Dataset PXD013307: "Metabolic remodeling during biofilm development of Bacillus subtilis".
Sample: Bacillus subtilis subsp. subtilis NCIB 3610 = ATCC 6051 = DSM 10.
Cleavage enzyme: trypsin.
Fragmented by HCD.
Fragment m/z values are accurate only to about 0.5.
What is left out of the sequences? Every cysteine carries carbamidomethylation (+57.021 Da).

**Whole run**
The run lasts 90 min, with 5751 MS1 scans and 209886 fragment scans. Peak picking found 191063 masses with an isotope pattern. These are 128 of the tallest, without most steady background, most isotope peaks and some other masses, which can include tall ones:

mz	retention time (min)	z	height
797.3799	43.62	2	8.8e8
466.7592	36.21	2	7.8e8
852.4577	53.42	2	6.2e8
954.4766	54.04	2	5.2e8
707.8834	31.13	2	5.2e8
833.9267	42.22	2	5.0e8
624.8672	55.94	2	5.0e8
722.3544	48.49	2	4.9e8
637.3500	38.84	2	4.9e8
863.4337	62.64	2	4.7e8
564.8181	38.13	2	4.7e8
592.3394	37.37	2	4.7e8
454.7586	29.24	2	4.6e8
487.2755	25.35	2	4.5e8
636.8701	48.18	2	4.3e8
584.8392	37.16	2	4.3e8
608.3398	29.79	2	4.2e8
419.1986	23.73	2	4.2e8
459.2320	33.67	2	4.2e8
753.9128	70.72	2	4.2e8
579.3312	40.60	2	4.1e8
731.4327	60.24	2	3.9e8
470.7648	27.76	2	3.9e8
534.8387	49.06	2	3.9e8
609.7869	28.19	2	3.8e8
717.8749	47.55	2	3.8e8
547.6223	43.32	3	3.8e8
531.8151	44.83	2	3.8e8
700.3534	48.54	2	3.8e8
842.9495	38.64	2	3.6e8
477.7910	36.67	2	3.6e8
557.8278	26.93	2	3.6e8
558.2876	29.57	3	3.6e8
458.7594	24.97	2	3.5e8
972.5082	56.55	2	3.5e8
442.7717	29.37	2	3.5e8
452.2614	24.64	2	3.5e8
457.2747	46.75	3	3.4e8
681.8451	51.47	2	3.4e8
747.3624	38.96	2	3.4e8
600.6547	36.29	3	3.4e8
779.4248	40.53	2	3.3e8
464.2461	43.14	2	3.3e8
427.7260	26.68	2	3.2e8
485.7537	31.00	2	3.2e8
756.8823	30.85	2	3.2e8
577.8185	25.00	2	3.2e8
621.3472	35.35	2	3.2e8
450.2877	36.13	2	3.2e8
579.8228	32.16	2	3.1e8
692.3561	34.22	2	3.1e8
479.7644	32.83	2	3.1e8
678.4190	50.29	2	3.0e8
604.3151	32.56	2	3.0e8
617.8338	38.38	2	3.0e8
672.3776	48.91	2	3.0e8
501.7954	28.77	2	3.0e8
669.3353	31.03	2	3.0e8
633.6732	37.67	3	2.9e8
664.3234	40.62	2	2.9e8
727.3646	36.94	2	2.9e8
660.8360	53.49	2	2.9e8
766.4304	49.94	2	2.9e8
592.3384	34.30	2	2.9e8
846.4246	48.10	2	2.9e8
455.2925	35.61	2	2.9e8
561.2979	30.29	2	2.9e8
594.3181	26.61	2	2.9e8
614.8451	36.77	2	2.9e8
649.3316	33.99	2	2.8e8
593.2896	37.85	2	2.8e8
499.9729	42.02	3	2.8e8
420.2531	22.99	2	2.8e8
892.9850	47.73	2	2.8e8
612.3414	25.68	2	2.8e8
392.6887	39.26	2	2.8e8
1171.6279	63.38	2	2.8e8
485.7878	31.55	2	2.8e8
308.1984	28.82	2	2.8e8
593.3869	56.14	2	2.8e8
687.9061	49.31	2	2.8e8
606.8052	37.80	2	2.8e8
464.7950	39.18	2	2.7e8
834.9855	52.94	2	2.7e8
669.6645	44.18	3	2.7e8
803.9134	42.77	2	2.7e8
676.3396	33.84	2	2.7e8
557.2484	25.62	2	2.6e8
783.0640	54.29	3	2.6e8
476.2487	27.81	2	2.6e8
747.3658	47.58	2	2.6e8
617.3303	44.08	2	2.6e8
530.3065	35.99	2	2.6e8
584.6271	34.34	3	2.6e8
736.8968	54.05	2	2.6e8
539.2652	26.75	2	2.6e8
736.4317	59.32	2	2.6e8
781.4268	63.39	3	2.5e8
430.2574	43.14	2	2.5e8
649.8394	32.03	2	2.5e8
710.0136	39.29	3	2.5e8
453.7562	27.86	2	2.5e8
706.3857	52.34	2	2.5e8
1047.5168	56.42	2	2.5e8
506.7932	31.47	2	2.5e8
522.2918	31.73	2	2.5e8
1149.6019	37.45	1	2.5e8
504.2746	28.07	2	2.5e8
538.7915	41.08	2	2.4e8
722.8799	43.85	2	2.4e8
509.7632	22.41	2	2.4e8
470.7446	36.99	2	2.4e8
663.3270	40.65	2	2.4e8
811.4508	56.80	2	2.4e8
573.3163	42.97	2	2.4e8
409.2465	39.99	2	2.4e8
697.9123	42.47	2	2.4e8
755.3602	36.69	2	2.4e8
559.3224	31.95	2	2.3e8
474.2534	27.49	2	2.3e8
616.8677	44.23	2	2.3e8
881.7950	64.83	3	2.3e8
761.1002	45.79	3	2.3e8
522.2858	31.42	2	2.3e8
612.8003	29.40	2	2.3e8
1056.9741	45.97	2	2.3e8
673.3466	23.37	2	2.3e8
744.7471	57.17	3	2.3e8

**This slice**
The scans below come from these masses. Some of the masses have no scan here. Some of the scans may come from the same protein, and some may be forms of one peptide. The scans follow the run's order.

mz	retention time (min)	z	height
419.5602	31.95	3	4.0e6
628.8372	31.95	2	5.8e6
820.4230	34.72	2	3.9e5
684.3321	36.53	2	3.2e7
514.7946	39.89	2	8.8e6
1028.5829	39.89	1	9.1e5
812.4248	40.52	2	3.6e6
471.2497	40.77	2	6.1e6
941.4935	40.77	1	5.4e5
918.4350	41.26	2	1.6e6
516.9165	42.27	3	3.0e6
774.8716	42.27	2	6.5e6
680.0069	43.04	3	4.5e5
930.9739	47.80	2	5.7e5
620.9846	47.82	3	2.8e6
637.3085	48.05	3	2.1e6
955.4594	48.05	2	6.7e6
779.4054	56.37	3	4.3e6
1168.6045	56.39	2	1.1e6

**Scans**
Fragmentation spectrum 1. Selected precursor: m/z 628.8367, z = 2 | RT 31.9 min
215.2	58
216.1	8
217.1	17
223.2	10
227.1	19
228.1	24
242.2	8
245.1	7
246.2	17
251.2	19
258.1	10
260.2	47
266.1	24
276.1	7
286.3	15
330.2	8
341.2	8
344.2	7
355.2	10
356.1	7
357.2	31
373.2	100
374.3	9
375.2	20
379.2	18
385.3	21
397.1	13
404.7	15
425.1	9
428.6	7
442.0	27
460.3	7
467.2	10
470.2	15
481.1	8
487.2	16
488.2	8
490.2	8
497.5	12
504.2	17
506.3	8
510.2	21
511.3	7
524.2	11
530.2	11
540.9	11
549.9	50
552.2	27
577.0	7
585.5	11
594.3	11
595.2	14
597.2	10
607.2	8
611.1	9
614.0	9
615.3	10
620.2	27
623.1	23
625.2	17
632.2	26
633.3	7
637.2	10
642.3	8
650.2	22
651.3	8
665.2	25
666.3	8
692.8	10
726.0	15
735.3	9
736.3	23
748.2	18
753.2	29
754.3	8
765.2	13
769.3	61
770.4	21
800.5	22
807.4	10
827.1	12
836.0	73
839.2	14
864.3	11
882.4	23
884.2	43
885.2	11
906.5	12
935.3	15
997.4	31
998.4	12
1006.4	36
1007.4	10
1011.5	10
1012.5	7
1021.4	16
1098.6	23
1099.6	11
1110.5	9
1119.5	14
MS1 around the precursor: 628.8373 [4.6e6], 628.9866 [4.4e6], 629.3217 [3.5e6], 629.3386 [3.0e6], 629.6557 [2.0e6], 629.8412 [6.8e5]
Hits:
- SASELHQMLLK	almost certain
From: Uncharacterized protein YqjN (yqjN, P54551)
Ions assigned: 260.2 -> y2 +LK; 373.2 -> y3 +L; 504.2 -> y4 +M; 632.2 -> y5 +Q; 769.3 -> y6 +H; 385.3 -> y6++; 882.4 -> y7 +L; 1011.5 -> y8 +E; 506.3 -> y8++; 1098.6 -> y9 +S; 549.9 -> y9++; 246.2 -> b3 +SAS; 375.2 -> b4 +E; 625.2 -> b6 +LH; 753.2 -> b7 +Q; 884.2 -> b8 +M; 997.4 -> b9 +L; 1110.5 -> b10 +L; 242.2 -> y2-H2O; 355.2 -> y3-H2O; 487.2 -> y4-NH3; 615.3 -> y5-NH3; 228.1 -> b3-H2O; 357.2 -> b4-H2O; 470.2 -> b5-H2O; 607.2 -> b6-H2O; 735.3 -> b7-H2O; 736.3 -> b7-NH3; 460.3 -> a5; 374.3 -> y3 M+1; 633.3 -> y5 M+1; 754.3 -> b7 M+1; 770.4 -> y6 M+1; 885.2 -> b8 M+1; 998.4 -> b9 M+1; 1012.5 -> y8 M+1; 1099.6 -> y9 M+1

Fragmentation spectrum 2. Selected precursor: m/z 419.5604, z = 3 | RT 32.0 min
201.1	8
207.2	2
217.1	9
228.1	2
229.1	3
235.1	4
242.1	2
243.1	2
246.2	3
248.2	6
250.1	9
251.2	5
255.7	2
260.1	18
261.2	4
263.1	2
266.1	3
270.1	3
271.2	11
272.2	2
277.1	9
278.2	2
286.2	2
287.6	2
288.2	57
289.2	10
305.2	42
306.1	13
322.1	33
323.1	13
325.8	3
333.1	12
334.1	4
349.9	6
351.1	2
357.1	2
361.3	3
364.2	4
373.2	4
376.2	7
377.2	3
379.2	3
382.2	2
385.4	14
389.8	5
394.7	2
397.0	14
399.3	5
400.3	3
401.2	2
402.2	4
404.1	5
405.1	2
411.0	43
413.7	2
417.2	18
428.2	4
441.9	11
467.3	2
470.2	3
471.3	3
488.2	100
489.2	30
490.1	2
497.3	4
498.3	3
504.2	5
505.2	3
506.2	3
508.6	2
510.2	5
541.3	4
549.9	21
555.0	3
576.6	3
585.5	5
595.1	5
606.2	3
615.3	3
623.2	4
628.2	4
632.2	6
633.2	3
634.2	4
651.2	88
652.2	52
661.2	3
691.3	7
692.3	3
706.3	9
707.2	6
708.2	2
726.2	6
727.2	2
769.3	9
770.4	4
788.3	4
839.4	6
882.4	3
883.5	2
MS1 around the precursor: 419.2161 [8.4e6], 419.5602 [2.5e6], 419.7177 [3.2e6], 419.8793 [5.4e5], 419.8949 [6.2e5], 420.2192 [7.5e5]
Same neutral mass as scan 1, in a different charge state and at about the same time. Shared peaks include scan 1's b3, y2, y3, y4, y6, y6++ and y9++.
Hits:
- SASELHQMLLK	almost certain
From: Uncharacterized protein YqjN (yqjN, P54551)
Ions assigned: 260.1 -> y2 +LK; 373.2 -> y3 +L; 504.2 -> y4 +M; 769.3 -> y6 +HQ; 385.4 -> y6++; 441.9 -> y7++ +L; 549.9 -> y9++ +SE; 246.2 -> b3 +SAS; 488.2 -> b5 +EL; 489.2 -> b5 M+1; 770.4 -> y6 M+1

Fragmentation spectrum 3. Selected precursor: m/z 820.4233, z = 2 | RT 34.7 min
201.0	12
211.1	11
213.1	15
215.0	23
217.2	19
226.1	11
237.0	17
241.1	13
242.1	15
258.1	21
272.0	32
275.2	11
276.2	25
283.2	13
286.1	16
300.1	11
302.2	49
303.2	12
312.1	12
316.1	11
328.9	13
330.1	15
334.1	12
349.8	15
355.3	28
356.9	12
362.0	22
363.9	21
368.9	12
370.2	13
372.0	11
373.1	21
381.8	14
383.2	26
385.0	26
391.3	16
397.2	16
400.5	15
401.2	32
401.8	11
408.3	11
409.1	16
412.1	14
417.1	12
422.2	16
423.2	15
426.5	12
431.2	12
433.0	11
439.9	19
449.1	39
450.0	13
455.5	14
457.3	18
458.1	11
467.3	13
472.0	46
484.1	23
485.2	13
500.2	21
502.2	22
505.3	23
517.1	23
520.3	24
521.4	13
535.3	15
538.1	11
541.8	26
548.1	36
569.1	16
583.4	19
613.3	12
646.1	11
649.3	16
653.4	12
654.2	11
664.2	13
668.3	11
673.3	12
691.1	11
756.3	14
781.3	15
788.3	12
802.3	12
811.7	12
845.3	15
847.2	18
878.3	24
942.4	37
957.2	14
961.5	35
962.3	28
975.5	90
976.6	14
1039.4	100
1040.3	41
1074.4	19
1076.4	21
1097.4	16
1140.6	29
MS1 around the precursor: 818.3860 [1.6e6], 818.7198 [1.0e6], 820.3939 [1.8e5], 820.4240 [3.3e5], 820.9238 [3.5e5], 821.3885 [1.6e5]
Hits:
- VDGEVTPPPVNLM(ox)QK	almost certain
From: Uncharacterized protein YqjN (yqjN, P54551)
Ions assigned: 275.2 -> y2 +QK; 422.2 -> y3 +M(ox); 535.3 -> y4 +L; 649.3 -> y5 +N; 845.3 -> y7 +PV; 942.4 -> y8 +P; 472.0 -> y8++; 1039.4 -> y9 +P; 1140.6 -> y10 +T; 215.0 -> b2 +VD; 272.0 -> b3 +G; 401.2 -> b4 +E; 500.2 -> b5 +V; 383.2 -> b4-H2O; 373.1 -> a4; 1040.3 -> y9 M+1

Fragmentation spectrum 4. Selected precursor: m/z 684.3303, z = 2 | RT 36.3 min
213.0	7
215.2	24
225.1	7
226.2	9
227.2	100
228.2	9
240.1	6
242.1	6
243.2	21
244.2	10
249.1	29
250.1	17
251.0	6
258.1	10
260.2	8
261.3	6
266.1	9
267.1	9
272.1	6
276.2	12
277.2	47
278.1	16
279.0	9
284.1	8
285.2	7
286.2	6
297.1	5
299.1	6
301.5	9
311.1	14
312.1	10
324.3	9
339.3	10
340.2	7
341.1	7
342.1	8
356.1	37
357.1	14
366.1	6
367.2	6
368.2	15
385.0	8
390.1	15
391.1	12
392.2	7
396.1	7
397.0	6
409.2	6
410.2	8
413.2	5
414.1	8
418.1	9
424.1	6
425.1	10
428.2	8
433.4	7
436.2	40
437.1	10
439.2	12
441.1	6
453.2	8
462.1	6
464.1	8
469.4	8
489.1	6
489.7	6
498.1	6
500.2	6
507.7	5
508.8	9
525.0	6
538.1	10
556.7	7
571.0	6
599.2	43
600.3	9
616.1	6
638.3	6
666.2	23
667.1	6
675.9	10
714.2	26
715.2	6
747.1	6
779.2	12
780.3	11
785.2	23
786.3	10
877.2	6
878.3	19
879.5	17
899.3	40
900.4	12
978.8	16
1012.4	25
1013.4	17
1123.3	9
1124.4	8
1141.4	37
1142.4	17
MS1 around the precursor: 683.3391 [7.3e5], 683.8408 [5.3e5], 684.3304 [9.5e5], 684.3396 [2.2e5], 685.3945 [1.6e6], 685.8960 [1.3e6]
Hits:
- LLELNADYCEK	almost certain
From: Uncharacterized protein YqjN (yqjN, P54551)
Ions assigned: 276.2 -> y2 +EK; 436.2 -> y3 +C; 599.2 -> y4 +Y; 714.2 -> y5 +D; 785.2 -> y6 +A; 899.3 -> y7 +N; 1012.4 -> y8 +L; 1141.4 -> y9 +E; 227.2 -> b2 +LL; 356.1 -> b3 +E; 258.1 -> y2-H2O; 418.1 -> y3-H2O; 437.1 -> y3 M+1; 600.3 -> y4 M+1; 715.2 -> y5 M+1; 786.3 -> y6 M+1; 900.4 -> y7 M+1; 1013.4 -> y8 M+1; 1142.4 -> y9 M+1

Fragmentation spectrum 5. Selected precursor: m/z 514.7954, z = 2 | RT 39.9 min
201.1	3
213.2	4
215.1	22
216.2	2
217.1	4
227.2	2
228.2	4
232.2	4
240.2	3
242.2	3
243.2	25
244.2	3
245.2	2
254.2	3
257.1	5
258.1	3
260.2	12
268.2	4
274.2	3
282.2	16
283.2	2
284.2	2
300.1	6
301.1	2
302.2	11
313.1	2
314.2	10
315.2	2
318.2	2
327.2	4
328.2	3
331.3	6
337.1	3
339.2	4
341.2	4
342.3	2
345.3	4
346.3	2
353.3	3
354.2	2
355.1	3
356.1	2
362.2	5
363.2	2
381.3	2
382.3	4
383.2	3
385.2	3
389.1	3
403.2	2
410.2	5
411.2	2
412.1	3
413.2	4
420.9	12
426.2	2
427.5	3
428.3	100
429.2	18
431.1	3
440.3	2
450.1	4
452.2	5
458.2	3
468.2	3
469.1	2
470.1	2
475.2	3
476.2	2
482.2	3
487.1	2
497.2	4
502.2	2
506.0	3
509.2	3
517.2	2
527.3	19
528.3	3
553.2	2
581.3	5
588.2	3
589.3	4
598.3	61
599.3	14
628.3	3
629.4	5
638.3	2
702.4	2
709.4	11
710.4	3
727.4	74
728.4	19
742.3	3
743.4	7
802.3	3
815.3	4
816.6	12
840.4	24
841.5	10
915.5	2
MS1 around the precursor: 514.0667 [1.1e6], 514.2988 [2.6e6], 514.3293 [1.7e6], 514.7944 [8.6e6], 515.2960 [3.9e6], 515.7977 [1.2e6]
Hits:
- GMIEAVPALK	almost certain
From: Uncharacterized protein YqjN (yqjN, P54551)
Ions assigned: 260.2 -> y2 +LK; 331.3 -> y3 +A; 428.3 -> y4 +P; 527.3 -> y5 +V; 598.3 -> y6 +A; 727.4 -> y7 +E; 840.4 -> y8 +I; 420.9 -> y8++; 302.2 -> b3 +GMI; 431.1 -> b4 +E; 502.2 -> b5 +A; 242.2 -> y2-H2O; 243.2 -> y2-NH3; 313.1 -> y3-H2O; 314.2 -> y3-NH3; 581.3 -> y6-NH3; 709.4 -> y7-H2O; 413.2 -> b4-H2O; 274.2 -> a3; 403.2 -> a4; 429.2 -> y4 M+1; 528.3 -> y5 M+1; 599.3 -> y6 M+1; 728.4 -> y7 M+1; 841.5 -> y8 M+1

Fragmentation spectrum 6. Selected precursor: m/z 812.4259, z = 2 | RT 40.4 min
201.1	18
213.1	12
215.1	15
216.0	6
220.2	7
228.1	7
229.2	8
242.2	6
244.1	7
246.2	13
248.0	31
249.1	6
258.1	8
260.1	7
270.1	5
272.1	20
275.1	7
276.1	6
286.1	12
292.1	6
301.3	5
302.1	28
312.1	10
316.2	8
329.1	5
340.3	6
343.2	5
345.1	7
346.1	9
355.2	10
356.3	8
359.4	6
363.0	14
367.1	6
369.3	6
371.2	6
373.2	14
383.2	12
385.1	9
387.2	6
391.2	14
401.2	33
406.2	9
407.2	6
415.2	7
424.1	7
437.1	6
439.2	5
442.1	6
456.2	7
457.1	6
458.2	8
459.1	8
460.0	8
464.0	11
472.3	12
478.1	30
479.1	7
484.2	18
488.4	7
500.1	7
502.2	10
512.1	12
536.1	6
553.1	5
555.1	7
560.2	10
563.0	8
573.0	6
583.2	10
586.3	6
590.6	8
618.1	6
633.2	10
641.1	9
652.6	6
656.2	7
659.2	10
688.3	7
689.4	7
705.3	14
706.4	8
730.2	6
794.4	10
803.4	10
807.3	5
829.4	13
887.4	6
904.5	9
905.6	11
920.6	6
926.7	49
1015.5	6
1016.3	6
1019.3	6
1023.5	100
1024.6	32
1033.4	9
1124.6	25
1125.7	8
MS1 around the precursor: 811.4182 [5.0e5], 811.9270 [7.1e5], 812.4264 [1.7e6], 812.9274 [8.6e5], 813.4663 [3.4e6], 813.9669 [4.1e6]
Compared with scan 3, the neutral mass is about 15.99 Da lighter. The peaks in common include that scan's b2, b3, b4, b5 and y2. Moved by the same mass, divided by the ion's charge: that scan's y3 to 406.2, y5 to 633.2, y7 to 829.4, y8 to 926.7, y8++ to 464.0.
Hits:
- VDGEVTPPPVNLMQK	almost certain
From: Uncharacterized protein YqjN (yqjN, P54551)
Ions assigned: 275.1 -> y2 +QK; 406.2 -> y3 +M; 633.2 -> y5 +NL; 829.4 -> y7 +PV; 415.2 -> y7++; 926.7 -> y8 +P; 464.0 -> y8++; 1023.5 -> y9 +P; 1124.6 -> y10 +T; 705.3 -> y13++ +GEV; 215.1 -> b2 +VD; 272.1 -> b3 +G; 401.2 -> b4 +E; 500.1 -> b5 +V; 383.2 -> b4-H2O; 583.2 -> b6-H2O; 244.1 -> a3; 373.2 -> a4; 803.4 -> p-H2O++; 1024.6 -> y9 M+1; 1125.7 -> y10 M+1

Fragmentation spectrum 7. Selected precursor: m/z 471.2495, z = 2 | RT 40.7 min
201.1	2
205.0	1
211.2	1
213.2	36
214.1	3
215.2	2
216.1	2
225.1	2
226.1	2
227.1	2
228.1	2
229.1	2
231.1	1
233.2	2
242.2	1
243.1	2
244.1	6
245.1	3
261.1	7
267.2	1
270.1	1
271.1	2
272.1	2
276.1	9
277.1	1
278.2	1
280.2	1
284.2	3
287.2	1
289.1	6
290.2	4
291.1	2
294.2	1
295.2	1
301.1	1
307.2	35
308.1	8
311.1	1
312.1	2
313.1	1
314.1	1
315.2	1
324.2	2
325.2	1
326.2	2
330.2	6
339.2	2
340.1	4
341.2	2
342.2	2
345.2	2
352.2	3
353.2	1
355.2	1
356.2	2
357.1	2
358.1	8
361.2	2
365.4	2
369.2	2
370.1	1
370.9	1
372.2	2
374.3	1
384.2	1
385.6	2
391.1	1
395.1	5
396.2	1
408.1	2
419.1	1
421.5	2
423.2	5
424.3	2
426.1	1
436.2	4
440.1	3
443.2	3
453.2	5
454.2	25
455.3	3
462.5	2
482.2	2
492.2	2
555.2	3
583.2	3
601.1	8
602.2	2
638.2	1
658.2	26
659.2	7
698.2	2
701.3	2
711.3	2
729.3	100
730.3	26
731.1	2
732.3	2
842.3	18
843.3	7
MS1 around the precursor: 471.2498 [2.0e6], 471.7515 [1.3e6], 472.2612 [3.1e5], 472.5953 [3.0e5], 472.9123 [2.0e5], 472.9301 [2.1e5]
Hits:
- VLAGFFCK	almost certain
From: Uncharacterized protein YqjN (yqjN, P54551)
Ions assigned: 307.2 -> y2 +CK; 454.2 -> y3 +F; 601.1 -> y4 +F; 658.2 -> y5 +G; 729.3 -> y6 +A; 842.3 -> y7 +L; 213.2 -> b2 +VL; 284.2 -> b3 +A; 289.1 -> y2-H2O; 436.2 -> y3-H2O; 455.3 -> y3 M+1; 602.2 -> y4 M+1; 659.2 -> y5 M+1; 730.3 -> y6 M+1; 843.3 -> y7 M+1

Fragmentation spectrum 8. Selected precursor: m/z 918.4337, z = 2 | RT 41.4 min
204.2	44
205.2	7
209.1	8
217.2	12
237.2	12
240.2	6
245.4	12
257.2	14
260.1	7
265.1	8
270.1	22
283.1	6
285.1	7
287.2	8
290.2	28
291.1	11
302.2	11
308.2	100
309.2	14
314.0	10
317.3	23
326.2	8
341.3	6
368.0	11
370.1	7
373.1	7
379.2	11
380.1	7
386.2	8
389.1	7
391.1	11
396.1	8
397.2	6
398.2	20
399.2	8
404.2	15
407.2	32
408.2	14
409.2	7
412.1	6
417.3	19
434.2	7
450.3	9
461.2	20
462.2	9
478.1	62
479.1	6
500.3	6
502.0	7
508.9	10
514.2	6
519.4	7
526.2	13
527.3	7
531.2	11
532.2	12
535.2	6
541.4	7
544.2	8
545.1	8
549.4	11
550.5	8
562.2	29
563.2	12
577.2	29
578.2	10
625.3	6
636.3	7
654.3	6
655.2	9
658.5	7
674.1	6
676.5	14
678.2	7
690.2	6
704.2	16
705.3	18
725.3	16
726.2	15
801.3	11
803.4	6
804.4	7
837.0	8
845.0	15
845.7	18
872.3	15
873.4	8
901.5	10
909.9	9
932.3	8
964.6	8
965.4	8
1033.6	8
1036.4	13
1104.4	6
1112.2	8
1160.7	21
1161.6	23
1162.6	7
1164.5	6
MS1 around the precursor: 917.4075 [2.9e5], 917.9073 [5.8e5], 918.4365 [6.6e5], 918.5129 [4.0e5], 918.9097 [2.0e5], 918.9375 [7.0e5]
Hits:
- FPGDQQQYFYTGSIGK	almost certain
From: Uncharacterized protein YqjN (yqjN, P54551)
Ions assigned: 204.2 -> y2 +GK; 317.3 -> y3 +I; 404.2 -> y4 +S; 461.2 -> y5 +G; 562.2 -> y6 +T; 725.3 -> y7 +Y; 872.3 -> y8 +F; 845.0 -> y15++; 302.2 -> b3 +FPG; 417.3 -> b4 +D; 801.3 -> b7 +QQQ; 964.6 -> b8 +Y; 386.2 -> y4-H2O; 544.2 -> y6-H2O; 655.2 -> b6-H2O; 217.2 -> a2; 389.1 -> a4; 563.2 -> y6 M+1; 873.4 -> y8 M+1

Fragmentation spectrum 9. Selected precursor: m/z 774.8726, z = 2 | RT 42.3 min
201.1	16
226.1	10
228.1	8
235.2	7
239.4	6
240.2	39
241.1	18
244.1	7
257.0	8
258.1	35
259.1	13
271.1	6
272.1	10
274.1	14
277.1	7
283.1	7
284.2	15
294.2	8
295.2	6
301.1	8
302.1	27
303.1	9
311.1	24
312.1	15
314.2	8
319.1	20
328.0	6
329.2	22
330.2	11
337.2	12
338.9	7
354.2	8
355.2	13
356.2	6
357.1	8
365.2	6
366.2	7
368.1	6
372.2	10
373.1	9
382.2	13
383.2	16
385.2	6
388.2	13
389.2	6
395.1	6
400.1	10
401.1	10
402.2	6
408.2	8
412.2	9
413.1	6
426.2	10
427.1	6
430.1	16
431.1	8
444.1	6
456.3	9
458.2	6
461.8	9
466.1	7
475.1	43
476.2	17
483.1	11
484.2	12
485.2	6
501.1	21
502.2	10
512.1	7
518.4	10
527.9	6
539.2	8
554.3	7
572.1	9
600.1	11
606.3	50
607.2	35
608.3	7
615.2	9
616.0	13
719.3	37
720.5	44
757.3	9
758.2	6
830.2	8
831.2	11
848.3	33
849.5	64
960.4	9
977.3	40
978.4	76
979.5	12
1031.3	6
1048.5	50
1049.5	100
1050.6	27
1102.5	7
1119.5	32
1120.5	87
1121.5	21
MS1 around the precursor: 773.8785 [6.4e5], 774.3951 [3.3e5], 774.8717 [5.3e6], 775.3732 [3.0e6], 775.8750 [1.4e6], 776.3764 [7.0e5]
Hits:
- TAEQAAEEIMSNVR	almost certain
From: Uncharacterized protein YqjN (yqjN, P54551)
Ions assigned: 274.1 -> y2 +VR; 388.2 -> y3 +N; 475.1 -> y4 +S; 606.3 -> y5 +M; 719.3 -> y6 +I; 848.3 -> y7 +E; 977.3 -> y8 +E; 1048.5 -> y9 +A; 1119.5 -> y10 +A; 302.1 -> b3 +TAE; 430.1 -> b4 +Q; 501.1 -> b5 +A; 572.1 -> b6 +A; 830.2 -> b8 +EE; 257.0 -> y2-NH3; 458.2 -> y4-NH3; 960.4 -> y8-NH3; 1031.3 -> y9-NH3; 1102.5 -> y10-NH3; 412.2 -> b4-H2O; 483.1 -> b5-H2O; 554.3 -> b6-H2O; 476.2 -> y4 M+1

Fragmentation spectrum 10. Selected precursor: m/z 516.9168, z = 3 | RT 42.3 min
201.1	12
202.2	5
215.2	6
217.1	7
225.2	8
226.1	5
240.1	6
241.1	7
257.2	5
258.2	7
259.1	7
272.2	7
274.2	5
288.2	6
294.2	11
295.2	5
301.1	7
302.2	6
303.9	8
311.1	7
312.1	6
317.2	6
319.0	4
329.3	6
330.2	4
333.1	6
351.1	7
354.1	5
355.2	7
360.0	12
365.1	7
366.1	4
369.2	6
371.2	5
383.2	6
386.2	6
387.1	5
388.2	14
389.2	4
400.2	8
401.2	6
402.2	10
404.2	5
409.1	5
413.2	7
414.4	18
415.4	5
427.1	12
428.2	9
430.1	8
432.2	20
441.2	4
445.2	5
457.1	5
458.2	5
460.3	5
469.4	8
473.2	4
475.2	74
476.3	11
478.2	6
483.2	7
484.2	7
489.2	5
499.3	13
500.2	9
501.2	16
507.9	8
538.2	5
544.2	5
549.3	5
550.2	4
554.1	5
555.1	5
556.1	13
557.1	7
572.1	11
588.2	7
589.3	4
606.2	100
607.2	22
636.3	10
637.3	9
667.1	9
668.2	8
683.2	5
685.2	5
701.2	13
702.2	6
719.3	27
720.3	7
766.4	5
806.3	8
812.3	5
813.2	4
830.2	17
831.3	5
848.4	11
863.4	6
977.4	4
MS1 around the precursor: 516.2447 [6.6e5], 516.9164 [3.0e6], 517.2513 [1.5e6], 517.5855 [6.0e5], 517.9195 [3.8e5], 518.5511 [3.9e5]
The same neutral mass as scan 9, at another charge and at about the same time. Recurring here: that scan's b5, b8, y3, y4, y5, y6, y7 and y8.
Hits:
- TAEQAAEEIMSNVR	almost certain
From: Uncharacterized protein YqjN (yqjN, P54551)
Ions assigned: 388.2 -> y3 +NVR; 475.2 -> y4 +S; 606.2 -> y5 +M; 719.3 -> y6 +I; 848.4 -> y7 +E; 977.4 -> y8 +E; 489.2 -> y8++; 430.1 -> b4; 501.2 -> b5 +A; 701.2 -> b7 +AE; 830.2 -> b8 +E; 588.2 -> y5-H2O; 483.2 -> b5-H2O; 554.1 -> b6-H2O; 555.1 -> b6-NH3; 572.1 -> b6 or b11-H2O++; 389.2 -> y3 M+1; 476.3 -> y4 M+1; 607.2 -> y5 M+1; 702.2 -> b7 M+1; 720.3 -> y6 M+1

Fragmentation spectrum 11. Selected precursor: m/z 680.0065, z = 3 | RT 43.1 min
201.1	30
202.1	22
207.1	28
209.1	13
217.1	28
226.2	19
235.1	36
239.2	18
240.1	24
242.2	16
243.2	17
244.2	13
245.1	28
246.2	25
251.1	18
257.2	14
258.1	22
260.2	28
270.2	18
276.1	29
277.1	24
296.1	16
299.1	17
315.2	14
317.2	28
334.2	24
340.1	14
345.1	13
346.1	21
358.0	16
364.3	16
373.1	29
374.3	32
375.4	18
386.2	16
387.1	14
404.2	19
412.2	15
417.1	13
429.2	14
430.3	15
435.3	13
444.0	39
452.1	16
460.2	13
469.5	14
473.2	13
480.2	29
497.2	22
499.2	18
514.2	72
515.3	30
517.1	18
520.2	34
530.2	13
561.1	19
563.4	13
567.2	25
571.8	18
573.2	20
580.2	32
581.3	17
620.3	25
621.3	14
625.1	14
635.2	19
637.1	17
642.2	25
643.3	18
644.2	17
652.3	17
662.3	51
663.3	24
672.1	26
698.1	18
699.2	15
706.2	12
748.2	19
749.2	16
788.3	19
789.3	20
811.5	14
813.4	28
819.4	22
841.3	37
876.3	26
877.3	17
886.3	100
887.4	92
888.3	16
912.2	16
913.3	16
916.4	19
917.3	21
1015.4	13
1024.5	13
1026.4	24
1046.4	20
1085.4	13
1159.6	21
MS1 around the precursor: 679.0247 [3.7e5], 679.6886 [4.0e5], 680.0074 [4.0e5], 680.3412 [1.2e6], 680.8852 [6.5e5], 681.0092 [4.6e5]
Hits:
- KTQDFQQFEPFQPIER	almost certain
From: Uncharacterized protein YqjN (yqjN, P54551)
Ions assigned: 417.1 -> y3 +IER; 514.2 -> y4 +P; 642.2 -> y5 +Q; 789.3 -> y6 +F; 886.3 -> y7 +P; 444.0 -> y7++; 1015.4 -> y8 +E; 841.3 -> y13++; 358.0 -> b3 +KTQ; 473.2 -> b4 +D; 620.3 -> b5 +F; 748.2 -> b6 +Q; 876.3 -> b7 +Q; 811.5 -> b13++; 340.1 -> b3-H2O; 625.1 -> b10++ or y5-NH3; 515.3 -> y4 M+1; 877.3 -> b7 M+1

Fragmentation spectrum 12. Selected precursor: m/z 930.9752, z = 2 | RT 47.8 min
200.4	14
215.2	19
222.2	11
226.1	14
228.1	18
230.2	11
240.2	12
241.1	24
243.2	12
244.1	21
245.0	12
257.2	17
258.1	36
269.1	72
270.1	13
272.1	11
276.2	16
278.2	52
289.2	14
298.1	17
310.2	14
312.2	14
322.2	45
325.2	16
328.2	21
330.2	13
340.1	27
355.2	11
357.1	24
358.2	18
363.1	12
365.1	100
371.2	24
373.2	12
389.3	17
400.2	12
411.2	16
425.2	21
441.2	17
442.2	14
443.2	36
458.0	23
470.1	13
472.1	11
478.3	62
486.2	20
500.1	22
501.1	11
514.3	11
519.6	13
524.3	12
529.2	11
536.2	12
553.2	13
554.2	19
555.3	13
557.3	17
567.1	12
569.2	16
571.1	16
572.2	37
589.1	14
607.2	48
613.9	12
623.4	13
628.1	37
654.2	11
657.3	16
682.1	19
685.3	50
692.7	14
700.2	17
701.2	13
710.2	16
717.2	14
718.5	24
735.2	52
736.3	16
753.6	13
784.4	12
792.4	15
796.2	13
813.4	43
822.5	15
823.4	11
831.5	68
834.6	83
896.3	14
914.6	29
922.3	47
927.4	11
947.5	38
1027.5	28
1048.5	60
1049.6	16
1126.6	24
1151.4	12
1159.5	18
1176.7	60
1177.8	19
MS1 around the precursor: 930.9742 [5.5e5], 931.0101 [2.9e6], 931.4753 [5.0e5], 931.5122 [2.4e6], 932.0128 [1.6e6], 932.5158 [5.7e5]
Hits:
- HMACKPAELLSSFLEK	almost certain
From: Uncharacterized protein YqjN (yqjN, P54551)
Ions assigned: 276.2 -> y2 +EK; 389.3 -> y3 +L; 536.2 -> y4 +F; 623.4 -> y5 +S; 710.2 -> y6 +S; 269.1 -> b2 +HM; 340.1 -> b3 +A; 500.1 -> b4 +C; 628.1 -> b5 +K; 796.2 -> b7 +PA; 1151.4 -> b10 +ELL; 322.2 -> b3-H2O; 241.1 -> a2; 312.2 -> a3; 472.1 -> a4; 922.3 -> p-H2O++

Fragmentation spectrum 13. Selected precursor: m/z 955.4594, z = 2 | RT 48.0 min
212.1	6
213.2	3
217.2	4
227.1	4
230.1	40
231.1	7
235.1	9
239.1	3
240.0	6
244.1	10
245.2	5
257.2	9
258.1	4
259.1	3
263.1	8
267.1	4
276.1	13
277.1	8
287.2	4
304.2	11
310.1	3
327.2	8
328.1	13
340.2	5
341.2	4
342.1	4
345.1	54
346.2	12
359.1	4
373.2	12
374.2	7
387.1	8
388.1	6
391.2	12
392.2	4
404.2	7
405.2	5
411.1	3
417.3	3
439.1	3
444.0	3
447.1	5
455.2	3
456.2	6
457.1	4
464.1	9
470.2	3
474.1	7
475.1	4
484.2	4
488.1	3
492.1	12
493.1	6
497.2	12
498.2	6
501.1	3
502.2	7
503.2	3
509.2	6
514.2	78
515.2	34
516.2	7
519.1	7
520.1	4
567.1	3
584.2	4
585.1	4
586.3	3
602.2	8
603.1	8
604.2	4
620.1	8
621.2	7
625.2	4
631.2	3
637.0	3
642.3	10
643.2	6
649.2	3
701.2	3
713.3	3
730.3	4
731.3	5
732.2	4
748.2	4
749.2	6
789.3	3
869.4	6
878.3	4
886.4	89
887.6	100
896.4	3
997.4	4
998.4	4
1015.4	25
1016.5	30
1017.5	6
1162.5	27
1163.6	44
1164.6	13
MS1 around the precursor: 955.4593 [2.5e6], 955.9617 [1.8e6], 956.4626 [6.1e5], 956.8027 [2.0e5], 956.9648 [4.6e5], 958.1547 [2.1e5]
Compared with scan 11, the neutral mass is about 128.09 Da lighter. The peaks in common include that scan's y3, y4, y5, y6, y7 and y8. Moved by the same mass: that scan's b3 to 230.1 (b2 here), b4 to 345.1 (b3 here), b5 to 492.1 (b4 here), b6 to 620.1 (b5 here), b7 to 748.2 (b6 here).
Hits:
- TQDFQQFEPFQPIER	almost certain
From: Uncharacterized protein YqjN (yqjN, P54551)
Ions assigned: 304.2 -> y2 +ER; 417.3 -> y3 +I; 514.2 -> y4 +P; 642.3 -> y5 +Q; 789.3 -> y6 +F; 886.4 -> y7 +P; 1015.4 -> y8 +E; 1162.5 -> y9 +F; 230.1 -> b2 +TQ; 345.1 -> b3 +D; 492.1 -> b4 +F; 620.1 -> b5 +Q; 748.2 -> b6 +Q; 497.2 -> y4-NH3; 869.4 -> y7-NH3; 997.4 -> y8-H2O; 212.1 -> b2-H2O; 327.2 -> b3-H2O; 328.1 -> b3-NH3; 474.1 -> b4-H2O; 602.2 -> b5-H2O; 603.1 -> b5-NH3; 730.3 -> b6-H2O; 731.3 -> b6-NH3; 878.3 -> b7-NH3; 464.1 -> a4; 515.2 -> y4 M+1; 604.2 -> b5-NH3 M+1

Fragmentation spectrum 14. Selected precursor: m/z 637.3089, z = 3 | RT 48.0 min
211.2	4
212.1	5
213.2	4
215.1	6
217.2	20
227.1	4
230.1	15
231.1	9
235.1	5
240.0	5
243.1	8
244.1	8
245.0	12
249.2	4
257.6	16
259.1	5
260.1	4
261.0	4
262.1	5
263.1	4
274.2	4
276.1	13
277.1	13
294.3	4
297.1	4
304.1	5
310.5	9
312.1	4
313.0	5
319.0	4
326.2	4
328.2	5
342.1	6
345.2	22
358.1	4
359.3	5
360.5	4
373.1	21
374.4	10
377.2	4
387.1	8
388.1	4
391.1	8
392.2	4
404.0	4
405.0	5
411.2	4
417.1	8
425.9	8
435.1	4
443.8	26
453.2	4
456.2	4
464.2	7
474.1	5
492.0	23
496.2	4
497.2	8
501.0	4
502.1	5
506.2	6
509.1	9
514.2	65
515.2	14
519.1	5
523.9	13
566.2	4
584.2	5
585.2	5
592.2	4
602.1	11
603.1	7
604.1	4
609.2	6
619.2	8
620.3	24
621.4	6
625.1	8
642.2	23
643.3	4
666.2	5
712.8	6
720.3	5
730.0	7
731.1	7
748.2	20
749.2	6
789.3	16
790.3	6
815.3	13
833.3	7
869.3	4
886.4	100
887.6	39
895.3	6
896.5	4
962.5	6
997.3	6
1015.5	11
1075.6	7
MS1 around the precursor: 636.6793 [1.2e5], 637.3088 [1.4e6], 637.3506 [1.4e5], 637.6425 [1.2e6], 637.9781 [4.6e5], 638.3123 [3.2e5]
The same neutral mass as scan 13, at another charge and at about the same time. Shared peaks include scan 13's b6, y2, y3, y4, y5, y6, y7 and y8.
Hits:
- TQDFQQFEPFQPIER	almost certain
From: Uncharacterized protein YqjN (yqjN, P54551)
Ions assigned: 304.1 -> y2 +ER; 417.1 -> y3 +I; 514.2 -> y4 +P; 257.6 -> y4++; 642.2 -> y5 +Q; 789.3 -> y6 +F; 886.4 -> y7 +P; 443.8 -> y7++; 1015.5 -> y8 +E; 230.1 -> b2 +TQ; 345.2 -> b3 +D; 492.0 -> b4 +F; 620.3 -> b5 +Q; 748.2 -> b6 +Q; 895.3 -> b7 +F; 602.1 -> b5-H2O; 515.2 -> y4 M+1; 621.4 -> b5 M+1; 643.3 -> y5 M+1; 749.2 -> b6 M+1; 790.3 -> y6 M+1; 887.6 -> y7 M+1

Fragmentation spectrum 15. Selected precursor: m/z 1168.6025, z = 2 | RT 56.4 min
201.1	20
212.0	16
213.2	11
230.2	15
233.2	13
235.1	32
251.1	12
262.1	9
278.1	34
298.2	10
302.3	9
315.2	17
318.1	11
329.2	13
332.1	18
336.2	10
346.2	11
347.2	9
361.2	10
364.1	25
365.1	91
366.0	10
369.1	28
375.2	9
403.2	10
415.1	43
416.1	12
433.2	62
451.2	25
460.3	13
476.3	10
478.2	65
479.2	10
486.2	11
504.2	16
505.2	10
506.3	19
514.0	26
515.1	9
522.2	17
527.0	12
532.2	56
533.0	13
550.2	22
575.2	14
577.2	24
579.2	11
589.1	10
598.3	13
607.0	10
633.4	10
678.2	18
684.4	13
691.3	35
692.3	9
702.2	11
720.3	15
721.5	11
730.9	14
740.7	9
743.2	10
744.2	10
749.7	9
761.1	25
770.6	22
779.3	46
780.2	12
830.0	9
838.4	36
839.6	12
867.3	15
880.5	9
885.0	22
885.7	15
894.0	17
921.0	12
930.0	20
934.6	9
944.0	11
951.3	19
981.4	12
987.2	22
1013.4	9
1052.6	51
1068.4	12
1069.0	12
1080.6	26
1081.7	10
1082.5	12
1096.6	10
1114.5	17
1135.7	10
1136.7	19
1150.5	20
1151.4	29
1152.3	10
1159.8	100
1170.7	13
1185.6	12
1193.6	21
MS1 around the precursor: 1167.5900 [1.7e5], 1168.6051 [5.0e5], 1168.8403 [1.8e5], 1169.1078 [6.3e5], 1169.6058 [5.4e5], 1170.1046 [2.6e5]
Hits:
- EAYSVQTPHTAVTLFNVLSMK	almost certain
From: Uncharacterized protein YqjN (yqjN, P54551)
Ions assigned: 278.1 -> y2 +MK; 365.1 -> y3 +S; 478.2 -> y4 +L; 577.2 -> y5 +V; 691.3 -> y6 +N; 838.4 -> y7 +F; 1052.6 -> y9 +TL; 830.0 -> y15++; 894.0 -> y16++ +Q; 987.2 -> y18++ +SV; 201.1 -> b2 +EA; 364.1 -> b3 +Y; 451.2 -> b4 +S; 550.2 -> b5 +V; 678.2 -> b6 +Q; 779.3 -> b7 +T; 1013.4 -> b9 +PH; 1114.5 -> b10 +T; 346.2 -> b3-H2O; 433.2 -> b4-H2O; 532.2 -> b5-H2O; 522.2 -> a5; 1159.8 -> p-H2O++; 366.0 -> y3 M+1; 479.2 -> y4 M+1; 533.0 -> b5-H2O M+1; 692.3 -> y6 M+1; 780.2 -> b7 M+1; 839.6 -> y7 M+1

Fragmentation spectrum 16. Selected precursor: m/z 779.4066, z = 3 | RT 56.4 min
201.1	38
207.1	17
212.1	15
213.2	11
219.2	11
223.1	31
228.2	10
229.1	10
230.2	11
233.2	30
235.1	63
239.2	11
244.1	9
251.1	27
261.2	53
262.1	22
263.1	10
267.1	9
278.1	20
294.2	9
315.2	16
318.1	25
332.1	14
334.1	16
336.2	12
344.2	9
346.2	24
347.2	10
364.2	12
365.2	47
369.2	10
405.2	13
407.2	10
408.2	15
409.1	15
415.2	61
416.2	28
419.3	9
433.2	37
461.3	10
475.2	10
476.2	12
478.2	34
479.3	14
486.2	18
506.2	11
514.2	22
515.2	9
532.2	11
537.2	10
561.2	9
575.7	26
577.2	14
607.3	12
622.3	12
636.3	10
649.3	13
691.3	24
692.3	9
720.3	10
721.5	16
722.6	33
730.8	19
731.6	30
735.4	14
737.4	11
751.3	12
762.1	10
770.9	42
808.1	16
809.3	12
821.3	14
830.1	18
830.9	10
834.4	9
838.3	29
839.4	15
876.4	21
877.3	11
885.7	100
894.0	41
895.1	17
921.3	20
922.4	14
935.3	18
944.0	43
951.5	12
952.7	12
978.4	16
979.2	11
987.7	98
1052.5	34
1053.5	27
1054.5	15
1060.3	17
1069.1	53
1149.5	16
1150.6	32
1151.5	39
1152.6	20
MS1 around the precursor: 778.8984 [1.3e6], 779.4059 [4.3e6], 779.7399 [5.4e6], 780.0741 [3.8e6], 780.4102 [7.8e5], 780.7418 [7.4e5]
The same neutral mass as scan 15, in a different charge state and at about the same time. Shared peaks include that scan's y3, y4, y5, y6, y7, y9, y15++ and y16++.
Hits:
- EAYSVQTPHTAVTLFNVLSMK	almost certain
From: Uncharacterized protein YqjN (yqjN, P54551)
Ions assigned: 278.1 -> y2 +MK; 365.2 -> y3 +S; 478.2 -> y4 +L; 577.2 -> y5 +V; 691.3 -> y6 +N; 838.3 -> y7 +F; 951.5 -> y8 +L; 1052.5 -> y9 +T; 1151.5 -> y10 +V; 830.1 -> y15++; 894.0 -> y16++ +Q; 201.1 -> b2 +EA; 364.2 -> b3 +Y; 876.4 -> b8; 433.2 -> b4-H2O; 532.2 -> b5-H2O; 336.2 -> a3; 479.3 -> y4 M+1; 692.3 -> y6 M+1; 839.4 -> y7 M+1; 877.3 -> b8 M+1; 1053.5 -> y9 M+1; 1152.6 -> y10 M+1

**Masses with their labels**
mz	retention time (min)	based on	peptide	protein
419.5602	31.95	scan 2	SASELHQMLLK	yqjN
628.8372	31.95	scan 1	SASELHQMLLK	yqjN
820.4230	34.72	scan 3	VDGEVTPPPVNLM(ox)QK	yqjN
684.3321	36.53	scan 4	LLELNADYCEK	yqjN
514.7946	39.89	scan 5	GMIEAVPALK	yqjN
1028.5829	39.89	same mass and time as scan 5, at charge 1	GMIEAVPALK	yqjN
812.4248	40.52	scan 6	VDGEVTPPPVNLMQK	yqjN
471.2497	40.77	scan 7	VLAGFFCK	yqjN
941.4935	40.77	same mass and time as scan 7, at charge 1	VLAGFFCK	yqjN
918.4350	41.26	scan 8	FPGDQQQYFYTGSIGK	yqjN
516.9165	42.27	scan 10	TAEQAAEEIMSNVR	yqjN
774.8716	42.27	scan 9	TAEQAAEEIMSNVR	yqjN
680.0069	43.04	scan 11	KTQDFQQFEPFQPIER	yqjN
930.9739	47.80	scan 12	HMACKPAELLSSFLEK	yqjN
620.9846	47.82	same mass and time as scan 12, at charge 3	HMACKPAELLSSFLEK	yqjN
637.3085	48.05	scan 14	TQDFQQFEPFQPIER	yqjN
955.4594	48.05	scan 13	TQDFQQFEPFQPIER	yqjN
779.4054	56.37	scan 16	EAYSVQTPHTAVTLFNVLSMK	yqjN
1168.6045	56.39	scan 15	EAYSVQTPHTAVTLFNVLSMK	yqjN

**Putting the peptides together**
- Scans 1, 2, 3, 4, 5, 6, 7, 8, 9, 10, 11, 12, 13, 14, 15 and 16: 11 peptides of Uncharacterized protein YqjN (yqjN, P54551). These scans cover residues 96-111, 174-183, 206-229, 254-279, 283-303, 305-329 and 331-346 of its 547 residues.